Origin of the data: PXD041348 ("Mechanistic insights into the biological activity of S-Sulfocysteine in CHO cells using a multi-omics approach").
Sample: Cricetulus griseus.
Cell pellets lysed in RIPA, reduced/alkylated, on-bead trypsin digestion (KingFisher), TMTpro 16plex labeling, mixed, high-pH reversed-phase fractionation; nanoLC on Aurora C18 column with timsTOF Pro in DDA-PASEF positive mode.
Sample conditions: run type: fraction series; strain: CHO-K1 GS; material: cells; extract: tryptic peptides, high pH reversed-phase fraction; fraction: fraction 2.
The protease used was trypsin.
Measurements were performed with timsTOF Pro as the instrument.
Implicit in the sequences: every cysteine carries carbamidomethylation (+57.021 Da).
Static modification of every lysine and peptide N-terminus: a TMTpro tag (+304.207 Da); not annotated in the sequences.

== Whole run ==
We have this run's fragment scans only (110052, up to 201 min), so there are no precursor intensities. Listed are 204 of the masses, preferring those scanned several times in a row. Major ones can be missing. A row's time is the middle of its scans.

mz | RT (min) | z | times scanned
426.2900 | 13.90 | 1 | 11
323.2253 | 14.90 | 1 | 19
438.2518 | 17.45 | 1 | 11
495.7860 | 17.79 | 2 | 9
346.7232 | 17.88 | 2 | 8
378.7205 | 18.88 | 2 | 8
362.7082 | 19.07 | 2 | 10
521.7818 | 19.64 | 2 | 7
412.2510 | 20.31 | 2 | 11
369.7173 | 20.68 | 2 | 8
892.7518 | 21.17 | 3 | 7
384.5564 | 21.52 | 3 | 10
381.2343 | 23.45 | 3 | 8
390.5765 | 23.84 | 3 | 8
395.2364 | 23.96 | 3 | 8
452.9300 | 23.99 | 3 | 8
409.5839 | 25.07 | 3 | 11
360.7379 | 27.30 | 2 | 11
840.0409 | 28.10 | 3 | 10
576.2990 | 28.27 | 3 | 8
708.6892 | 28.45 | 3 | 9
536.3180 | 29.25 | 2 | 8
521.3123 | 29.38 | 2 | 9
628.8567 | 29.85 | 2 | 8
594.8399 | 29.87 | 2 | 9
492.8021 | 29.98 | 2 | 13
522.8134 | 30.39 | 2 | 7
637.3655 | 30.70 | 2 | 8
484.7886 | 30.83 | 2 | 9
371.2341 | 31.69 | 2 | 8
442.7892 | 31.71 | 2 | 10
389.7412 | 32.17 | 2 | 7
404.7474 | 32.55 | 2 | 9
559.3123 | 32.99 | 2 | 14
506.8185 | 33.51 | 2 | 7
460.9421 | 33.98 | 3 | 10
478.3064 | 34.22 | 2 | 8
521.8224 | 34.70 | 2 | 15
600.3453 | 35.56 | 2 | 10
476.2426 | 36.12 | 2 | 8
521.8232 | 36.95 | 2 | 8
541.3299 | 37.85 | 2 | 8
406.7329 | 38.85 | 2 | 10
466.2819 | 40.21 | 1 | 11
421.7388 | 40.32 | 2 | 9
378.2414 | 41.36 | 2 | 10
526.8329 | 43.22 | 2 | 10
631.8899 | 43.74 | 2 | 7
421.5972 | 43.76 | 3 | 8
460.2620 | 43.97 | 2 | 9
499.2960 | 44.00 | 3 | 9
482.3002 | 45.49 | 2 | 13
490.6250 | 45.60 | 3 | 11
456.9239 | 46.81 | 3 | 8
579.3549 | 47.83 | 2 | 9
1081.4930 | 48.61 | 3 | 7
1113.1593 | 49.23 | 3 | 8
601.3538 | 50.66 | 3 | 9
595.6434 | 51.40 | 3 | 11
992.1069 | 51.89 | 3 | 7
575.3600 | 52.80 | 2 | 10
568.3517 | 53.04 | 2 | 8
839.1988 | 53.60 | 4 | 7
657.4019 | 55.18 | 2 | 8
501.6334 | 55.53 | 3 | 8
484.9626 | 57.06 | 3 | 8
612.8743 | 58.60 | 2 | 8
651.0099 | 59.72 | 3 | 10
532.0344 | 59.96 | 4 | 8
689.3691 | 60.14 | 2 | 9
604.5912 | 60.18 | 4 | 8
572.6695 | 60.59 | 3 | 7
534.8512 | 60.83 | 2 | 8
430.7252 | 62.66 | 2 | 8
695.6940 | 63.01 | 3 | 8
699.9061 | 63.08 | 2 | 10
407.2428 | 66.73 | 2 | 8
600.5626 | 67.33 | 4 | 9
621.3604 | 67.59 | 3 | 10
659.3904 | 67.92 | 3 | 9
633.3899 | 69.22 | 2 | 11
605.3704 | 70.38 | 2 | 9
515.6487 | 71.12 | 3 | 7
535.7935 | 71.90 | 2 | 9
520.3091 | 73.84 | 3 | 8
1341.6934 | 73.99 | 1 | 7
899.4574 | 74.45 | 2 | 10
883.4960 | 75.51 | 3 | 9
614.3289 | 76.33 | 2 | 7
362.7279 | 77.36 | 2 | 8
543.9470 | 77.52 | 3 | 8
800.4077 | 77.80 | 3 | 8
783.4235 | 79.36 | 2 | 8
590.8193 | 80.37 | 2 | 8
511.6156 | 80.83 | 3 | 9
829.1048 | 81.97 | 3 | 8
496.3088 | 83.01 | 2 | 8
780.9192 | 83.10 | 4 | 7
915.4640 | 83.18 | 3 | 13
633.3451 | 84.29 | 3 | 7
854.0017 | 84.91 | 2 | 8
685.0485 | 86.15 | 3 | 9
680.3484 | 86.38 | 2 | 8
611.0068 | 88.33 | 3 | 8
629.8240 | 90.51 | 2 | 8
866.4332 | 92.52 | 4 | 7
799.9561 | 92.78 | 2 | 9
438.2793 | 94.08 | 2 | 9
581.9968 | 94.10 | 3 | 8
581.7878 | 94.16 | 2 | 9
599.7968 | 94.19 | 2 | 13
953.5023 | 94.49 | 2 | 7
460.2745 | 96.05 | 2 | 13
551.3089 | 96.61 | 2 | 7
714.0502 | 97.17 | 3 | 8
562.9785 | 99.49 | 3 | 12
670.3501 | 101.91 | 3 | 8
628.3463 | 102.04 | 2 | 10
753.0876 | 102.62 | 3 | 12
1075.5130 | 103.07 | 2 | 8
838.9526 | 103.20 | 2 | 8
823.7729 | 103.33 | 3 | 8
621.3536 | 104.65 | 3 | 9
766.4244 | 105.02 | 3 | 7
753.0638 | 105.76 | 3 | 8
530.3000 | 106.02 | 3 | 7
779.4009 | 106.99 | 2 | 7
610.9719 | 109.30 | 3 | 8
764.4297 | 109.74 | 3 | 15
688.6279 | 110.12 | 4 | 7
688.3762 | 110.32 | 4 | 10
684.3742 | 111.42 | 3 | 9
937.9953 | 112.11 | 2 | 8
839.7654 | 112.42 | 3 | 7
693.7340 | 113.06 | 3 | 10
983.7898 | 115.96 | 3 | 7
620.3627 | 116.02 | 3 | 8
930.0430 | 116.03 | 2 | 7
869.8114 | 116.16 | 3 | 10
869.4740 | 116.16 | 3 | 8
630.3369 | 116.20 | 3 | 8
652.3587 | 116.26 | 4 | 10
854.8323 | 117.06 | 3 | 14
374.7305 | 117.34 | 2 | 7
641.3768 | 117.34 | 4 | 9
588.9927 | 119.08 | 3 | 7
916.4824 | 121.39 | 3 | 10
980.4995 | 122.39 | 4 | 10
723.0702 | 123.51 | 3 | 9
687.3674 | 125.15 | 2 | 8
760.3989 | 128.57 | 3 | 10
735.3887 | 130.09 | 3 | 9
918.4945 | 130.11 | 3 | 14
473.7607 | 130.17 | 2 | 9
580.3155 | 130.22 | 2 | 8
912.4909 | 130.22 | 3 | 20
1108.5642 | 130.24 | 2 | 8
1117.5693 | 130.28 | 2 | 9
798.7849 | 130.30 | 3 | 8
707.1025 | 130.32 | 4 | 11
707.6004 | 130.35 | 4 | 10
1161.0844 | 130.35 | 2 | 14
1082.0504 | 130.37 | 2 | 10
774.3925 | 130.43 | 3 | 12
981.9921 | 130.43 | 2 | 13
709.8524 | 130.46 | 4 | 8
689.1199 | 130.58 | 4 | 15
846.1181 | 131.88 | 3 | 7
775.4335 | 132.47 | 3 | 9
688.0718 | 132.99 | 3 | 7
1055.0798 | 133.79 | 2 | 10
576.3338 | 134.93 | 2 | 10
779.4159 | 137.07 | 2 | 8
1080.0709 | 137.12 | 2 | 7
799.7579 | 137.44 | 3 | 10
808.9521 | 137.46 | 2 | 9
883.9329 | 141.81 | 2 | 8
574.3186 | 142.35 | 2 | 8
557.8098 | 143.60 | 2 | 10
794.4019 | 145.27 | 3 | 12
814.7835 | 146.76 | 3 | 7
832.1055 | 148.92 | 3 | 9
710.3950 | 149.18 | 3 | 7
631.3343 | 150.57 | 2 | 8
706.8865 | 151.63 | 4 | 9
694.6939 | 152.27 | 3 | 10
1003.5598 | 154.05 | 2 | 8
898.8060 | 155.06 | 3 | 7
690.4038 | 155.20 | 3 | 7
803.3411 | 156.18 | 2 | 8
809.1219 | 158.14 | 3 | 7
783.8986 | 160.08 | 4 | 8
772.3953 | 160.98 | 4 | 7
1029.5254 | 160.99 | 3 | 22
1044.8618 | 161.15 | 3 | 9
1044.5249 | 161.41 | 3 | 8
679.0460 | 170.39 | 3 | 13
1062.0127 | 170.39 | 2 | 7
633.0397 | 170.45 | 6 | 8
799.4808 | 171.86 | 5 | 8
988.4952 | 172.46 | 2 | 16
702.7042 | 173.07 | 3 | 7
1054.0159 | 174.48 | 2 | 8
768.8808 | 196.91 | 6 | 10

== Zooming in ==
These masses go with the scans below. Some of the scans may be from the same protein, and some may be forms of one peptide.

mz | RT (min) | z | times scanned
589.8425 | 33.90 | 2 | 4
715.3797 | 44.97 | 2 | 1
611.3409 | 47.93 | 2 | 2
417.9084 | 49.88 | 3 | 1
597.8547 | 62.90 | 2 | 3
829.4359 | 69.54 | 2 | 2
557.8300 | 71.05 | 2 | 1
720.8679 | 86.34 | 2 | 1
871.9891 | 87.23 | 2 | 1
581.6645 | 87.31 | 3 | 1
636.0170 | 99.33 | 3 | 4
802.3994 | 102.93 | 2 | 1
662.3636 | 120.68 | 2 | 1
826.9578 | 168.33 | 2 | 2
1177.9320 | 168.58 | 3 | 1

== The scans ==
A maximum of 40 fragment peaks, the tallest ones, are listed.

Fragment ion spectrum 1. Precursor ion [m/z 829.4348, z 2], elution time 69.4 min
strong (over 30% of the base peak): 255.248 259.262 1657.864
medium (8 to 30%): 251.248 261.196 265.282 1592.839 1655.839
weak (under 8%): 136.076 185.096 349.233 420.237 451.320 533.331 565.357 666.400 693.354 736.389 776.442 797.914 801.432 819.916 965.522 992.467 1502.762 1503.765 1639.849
Leading candidate: DLCPSDTNK 90%
Labelled peaks: 420.237: b1+, 451.320: y1+, 533.331: b2+, 565.357: y2+, 666.400: y3+, 693.354: b3+, 965.522: y6+, 992.467: b6+, 1657.864: parent+

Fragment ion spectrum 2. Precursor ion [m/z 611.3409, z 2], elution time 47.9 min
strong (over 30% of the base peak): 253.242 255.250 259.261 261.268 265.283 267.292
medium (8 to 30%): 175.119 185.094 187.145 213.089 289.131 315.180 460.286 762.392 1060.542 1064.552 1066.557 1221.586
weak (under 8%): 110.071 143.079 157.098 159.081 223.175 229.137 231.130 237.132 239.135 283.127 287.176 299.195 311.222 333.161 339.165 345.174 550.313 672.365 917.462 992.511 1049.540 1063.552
Leading candidate: SASPDATIR 40%
Labelled peaks: 175.119: y1+, 460.286: y4+, 550.313: b3+, 672.365: y6+, 762.392: b5+

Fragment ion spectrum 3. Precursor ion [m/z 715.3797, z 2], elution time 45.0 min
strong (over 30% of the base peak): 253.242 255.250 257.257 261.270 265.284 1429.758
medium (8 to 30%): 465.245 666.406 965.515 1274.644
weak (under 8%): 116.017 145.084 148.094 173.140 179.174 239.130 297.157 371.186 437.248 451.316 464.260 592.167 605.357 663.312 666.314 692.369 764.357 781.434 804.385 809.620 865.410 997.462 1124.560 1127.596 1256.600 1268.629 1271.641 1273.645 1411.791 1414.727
Relative to scan 1, the neutral mass is about 228.11 Da lighter. The peaks in common include that scan's y1+, y3+ and y6+. Moved by the same mass: that scan's b3+ to 465.245 (b1+ here), b6+ to 764.357 (b4+ here).
Leading candidate: CPSDTNK 80%
Labelled peaks: 437.248: a1+, 451.316: y1+, 465.245: b1+, 666.406: y3+, 764.357: b4+, 781.434: y4+, 865.410: b5+, 965.515: y6+, 1429.758: parent+

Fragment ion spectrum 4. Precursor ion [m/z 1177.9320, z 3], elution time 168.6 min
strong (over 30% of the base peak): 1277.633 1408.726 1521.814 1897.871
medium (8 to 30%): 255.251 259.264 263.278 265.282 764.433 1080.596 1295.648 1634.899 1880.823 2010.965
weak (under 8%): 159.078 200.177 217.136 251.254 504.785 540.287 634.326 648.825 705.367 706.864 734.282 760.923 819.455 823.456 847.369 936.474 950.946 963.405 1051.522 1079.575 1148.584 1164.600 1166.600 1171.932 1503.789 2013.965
Leading candidate: VADSSPFASELLIPDDCFVLDNGPCGK 90%
Labelled peaks: 159.078: int. AS, 734.282: int. PDDCFV, 1051.522: y7+, 1079.575: b8+, 1148.584: b9-H2O+, 1164.600: y8+, 1166.600: b9+, 1171.932: parent-H2O+++, 1277.633: b10-H2O+, 1295.648: b10+, 1408.726: b11+, 1503.789: b12-H2O+, 1521.814: b12+, 1634.899: b13+, 1880.823: y14-NH3+, 1897.871: y14+, 2010.965: y15+

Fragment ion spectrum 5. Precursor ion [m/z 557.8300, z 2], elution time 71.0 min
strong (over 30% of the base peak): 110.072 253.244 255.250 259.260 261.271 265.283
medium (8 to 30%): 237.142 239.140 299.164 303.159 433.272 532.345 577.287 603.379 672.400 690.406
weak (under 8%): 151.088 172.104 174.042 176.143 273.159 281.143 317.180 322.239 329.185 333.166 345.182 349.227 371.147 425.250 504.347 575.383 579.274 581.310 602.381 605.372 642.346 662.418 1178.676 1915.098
Leading candidate: QVASHVGL 95%
Labelled peaks: 110.072: imm(H), 425.250: y4+, 433.272: b1+, 504.347: a2+, 532.345: b2+, 575.383: a3+, 603.379: b3+, 662.418: a4+, 672.400: b4-H2O+, 690.406: b4+

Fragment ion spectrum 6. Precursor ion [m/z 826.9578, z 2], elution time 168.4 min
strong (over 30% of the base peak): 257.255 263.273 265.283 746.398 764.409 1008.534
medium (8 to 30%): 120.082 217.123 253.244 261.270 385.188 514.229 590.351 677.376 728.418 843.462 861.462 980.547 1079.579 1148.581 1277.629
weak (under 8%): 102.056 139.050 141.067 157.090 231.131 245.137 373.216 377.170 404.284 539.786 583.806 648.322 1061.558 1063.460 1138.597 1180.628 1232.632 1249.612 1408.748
Leading candidate: VADSSPFASELLI 99%
Labelled peaks: 102.056: imm(E), 120.082: imm(F), 404.284: b1+, 590.351: b3+, 677.376: b4+, 746.398: b5-H2O+, 764.409: b5+, 843.462: b6-H2O+, 861.462: b6+, 1008.534: b7+, 1061.558: b8-H2O+, 1079.579: b8+, 1148.581: b9-H2O+, 1249.612: y12+, 1277.629: b10-H2O+, 1408.748: b11+

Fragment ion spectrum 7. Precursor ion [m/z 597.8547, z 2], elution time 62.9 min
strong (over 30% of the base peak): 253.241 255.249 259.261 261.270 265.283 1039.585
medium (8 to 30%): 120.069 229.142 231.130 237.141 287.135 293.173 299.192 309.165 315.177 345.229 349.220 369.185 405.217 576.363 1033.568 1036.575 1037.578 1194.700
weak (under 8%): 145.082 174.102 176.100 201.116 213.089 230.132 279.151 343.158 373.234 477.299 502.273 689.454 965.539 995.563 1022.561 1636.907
Leading candidate: ATVLTTER 90%
Labelled peaks: 287.135: y2-NH3+, 405.217: y3+, 477.299: b2+, 576.363: b3+, 689.454: b4+, 1194.700: parent+

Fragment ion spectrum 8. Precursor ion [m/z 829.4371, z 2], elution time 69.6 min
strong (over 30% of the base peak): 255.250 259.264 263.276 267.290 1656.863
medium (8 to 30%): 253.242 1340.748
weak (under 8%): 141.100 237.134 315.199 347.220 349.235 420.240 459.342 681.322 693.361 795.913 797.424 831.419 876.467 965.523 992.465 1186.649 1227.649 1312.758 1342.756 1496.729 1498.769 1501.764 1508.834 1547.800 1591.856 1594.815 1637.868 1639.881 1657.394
Leading candidate: DLCPSDTNK 30%
Labelled peaks: 420.240: b1+, 693.361: b3+, 965.523: y6+, 992.465: b6+

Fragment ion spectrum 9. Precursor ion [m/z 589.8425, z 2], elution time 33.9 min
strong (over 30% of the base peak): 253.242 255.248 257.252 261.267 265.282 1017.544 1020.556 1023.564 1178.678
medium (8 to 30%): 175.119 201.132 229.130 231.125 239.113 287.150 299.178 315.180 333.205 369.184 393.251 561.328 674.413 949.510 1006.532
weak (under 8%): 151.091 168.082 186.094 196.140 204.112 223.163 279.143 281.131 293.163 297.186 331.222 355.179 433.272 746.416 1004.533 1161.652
Leading candidate: QQLQTTR 90%
Labelled peaks: 175.119: y1+, 433.272: b1+, 561.328: b2+, 674.413: b3+, 746.416: y6+, 1178.678: parent+

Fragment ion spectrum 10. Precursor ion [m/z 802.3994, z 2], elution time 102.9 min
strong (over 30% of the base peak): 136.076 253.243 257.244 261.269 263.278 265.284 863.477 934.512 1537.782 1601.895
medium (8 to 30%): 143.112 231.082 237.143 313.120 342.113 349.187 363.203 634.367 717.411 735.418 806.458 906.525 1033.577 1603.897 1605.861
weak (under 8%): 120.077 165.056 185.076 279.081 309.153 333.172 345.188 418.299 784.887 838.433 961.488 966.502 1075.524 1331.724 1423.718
Leading candidate: DLTTAGAVTQCY 98%
Labelled peaks: 136.076: imm(Y), 342.113: y2+, 634.367: b3+, 717.411: b4-H2O+, 735.418: b4+, 806.458: b5+, 863.477: b6+, 934.512: b7+, 1033.577: b8+

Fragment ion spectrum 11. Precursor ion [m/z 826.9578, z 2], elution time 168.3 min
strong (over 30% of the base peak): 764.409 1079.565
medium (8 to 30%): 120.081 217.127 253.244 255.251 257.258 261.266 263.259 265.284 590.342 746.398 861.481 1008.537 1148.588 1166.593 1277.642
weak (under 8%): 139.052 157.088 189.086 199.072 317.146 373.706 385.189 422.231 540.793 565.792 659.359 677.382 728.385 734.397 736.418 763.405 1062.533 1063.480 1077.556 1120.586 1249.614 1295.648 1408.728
The same precursor as scan 6 and at about the same time. Recurring here: that scan's b3+, b4+, b5+, b7+, b8+, b11+ and y12+.
Leading candidate: VADSSPFASELLI 99%
Labelled peaks: 120.081: imm(F), 590.342: b3+, 659.359: b4-H2O+, 677.382: b4+, 736.418: a5+, 746.398: b5-H2O+, 764.409: b5+, 1008.537: b7+, 1079.565: b8+, 1148.588: b9-H2O+, 1166.593: b9+, 1249.614: y12+, 1277.642: b10-H2O+, 1295.648: b10+, 1408.728: b11+

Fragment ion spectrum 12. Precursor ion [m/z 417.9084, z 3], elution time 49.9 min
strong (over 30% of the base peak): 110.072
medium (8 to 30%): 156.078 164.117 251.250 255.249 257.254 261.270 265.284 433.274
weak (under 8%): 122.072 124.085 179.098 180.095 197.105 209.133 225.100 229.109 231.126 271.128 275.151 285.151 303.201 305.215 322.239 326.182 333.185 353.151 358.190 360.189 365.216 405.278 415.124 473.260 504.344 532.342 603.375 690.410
Relative to scan 5, the neutral mass is about 137.06 Da heavier. Recurring here: scan 5's b1+, b2+, b3+ and b4+.
Leading candidate: QVASHVGLH 75%
Labelled peaks: 110.072: imm(H), 156.078: y1+, 197.105: int. SH-CO, 225.100: int. SH, 305.215: cleaved tag, 326.182: y3+, 405.278: a1+, 433.274: b1+, 504.344: a2+, 532.342: b2+, 603.375: b3+, 690.410: b4+

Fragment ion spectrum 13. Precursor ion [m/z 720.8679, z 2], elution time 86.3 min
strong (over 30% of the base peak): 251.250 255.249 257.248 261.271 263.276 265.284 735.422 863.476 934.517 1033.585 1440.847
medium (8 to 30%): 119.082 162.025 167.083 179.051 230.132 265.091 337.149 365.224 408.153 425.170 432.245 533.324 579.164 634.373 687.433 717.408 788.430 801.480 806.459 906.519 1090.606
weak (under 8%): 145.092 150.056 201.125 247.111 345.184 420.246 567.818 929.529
Relative to scan 10, this peptide measures about 163.06 Da lighter. Recurring here: that scan's b3+, b4+, b5+, b6+, b7+ and b8+. Shifted by that mass: scan 10's y2+ to 179.051 (y1+ here).
Leading candidate: DLTTAGAVTQC 99%
Labelled peaks: 179.051: y1+, 408.153: y3+, 420.246: b1+, 533.324: b2+, 634.373: b3+, 717.408: b4-H2O+, 735.422: b4+, 806.459: b5+, 863.476: b6+, 906.519: a7+, 934.517: b7+, 1033.585: b8+

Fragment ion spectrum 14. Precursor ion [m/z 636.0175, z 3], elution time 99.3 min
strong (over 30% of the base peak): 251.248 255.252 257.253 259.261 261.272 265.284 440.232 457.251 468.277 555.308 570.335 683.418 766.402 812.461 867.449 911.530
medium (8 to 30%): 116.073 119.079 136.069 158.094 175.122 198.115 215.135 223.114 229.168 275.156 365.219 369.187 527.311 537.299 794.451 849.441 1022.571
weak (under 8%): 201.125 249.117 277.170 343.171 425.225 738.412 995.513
Leading candidate: YSPNTQVEILPQGR 99%
Labelled peaks: 158.094: y1-NH3+, 343.171: y3-NH3+, 457.251: y4+, 468.277: b1+, 527.311: a2+, 537.299: b2-H2O+, 555.308: b2+, 570.335: y5+, 683.418: y6+, 738.412: a4+, 766.402: b4+, 794.451: y7-H2O+, 812.461: y7+, 849.441: b5-H2O+, 867.449: b5+, 911.530: y8+, 995.513: b6+

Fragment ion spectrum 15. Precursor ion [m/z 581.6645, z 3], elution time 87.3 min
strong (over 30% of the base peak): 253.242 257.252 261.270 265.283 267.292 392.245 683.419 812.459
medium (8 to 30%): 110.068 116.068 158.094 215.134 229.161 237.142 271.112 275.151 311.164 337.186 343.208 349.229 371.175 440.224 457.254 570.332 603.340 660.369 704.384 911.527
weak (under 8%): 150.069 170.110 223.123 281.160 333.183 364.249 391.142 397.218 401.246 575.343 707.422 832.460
Compared with scan 14, this peptide measures about 163.06 Da lighter. Shared peaks include that scan's y4+, y5+, y6+, y7+ and y8+. Moved by the same mass: that scan's b2+ to 392.245 (b1+ here), b4+ to 603.340 (b3+ here), b5+ to 704.384 (b4+ here).
Leading candidate: SPNTQVEILPQGR 99%
Labelled peaks: 158.094: y1-NH3+, 364.249: a1+, 392.245: b1+, 440.224: y4-NH3+, 457.254: y4+, 570.332: y5+, 575.343: a3+, 603.340: b3+, 683.419: y6+, 704.384: b4+, 812.459: y7+, 911.527: y8+

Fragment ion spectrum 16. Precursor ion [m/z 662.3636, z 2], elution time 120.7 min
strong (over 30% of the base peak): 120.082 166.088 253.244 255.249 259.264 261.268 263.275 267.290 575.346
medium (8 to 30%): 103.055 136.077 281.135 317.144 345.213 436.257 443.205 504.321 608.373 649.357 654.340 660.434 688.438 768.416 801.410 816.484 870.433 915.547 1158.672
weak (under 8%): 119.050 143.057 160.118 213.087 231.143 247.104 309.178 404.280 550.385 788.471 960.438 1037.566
Leading candidate: QAALQVADGF 98%
Labelled peaks: 120.082: imm(F), 166.088: y1+, 575.346: b3+, 660.434: a4+, 688.438: b4+, 816.484: b5+, 915.547: b6+

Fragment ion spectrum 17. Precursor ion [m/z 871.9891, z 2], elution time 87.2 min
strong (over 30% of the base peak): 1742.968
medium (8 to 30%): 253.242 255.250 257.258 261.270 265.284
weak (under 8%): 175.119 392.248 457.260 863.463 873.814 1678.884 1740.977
Leading candidate: SPNTQVEILPQGR 90%
Labelled peaks: 175.119: y1+, 392.248: b1+, 457.260: y4+, 863.463: parent-NH3++, 1742.968: parent+

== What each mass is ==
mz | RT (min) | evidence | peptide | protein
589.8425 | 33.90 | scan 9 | QQLQTTR | Prpf19
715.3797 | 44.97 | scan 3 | CPSDTNK (uncertain) | Prpf19, if the peptide is right
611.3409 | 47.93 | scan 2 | SASPDATIR (only a guess) | Prpf19, if the peptide is right
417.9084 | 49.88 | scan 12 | QVASHVGLH (uncertain) | Prpf19, if the peptide is right
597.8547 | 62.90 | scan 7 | ATVLTTER | Prpf19
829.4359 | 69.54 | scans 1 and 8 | DLCPSDTNK | Prpf19
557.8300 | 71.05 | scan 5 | QVASHVGL | Prpf19
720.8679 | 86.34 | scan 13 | DLTTAGAVTQC | 60S ribosomal protein L18a (A0A061IJV0)
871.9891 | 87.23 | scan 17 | SPNTQVEILPQGR | Capg
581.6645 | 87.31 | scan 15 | SPNTQVEILPQGR | Capg
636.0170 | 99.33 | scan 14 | YSPNTQVEILPQGR | Capg
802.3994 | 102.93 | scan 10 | DLTTAGAVTQCY | 60S ribosomal protein L18a (A0A061IJV0)
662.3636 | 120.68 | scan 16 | QAALQVADGF | Capg
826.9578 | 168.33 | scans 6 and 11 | VADSSPFASELLI | Capg
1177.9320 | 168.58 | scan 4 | VADSSPFASELLIPDDCFVLDNGPCGK | Capg

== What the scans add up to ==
- Scans 1, 5, 7 and 9: 4 peptides of Pre-mRNA-processing factor 19 (Prpf19, A0A9J7JIS8). These scans cover residues 113-119, 199-206, 228-235 and 247-255 of its 523 residues. Scans 2, 3, 8 and 12 may belong here too.
- Scans 4, 6, 11, 14, 15, 16 and 17: 5 peptides of Macrophage-capping protein (Capg, A0A8C2LBR7). These scans cover residues 267-293, 308-317 and 323-336 of its 349 residues.
- Scans 10 and 13: 2 peptides of 60S ribosomal protein L18a (H671_1g2638, A0A061IJV0). These scans cover residues 117-128 of its 194 residues.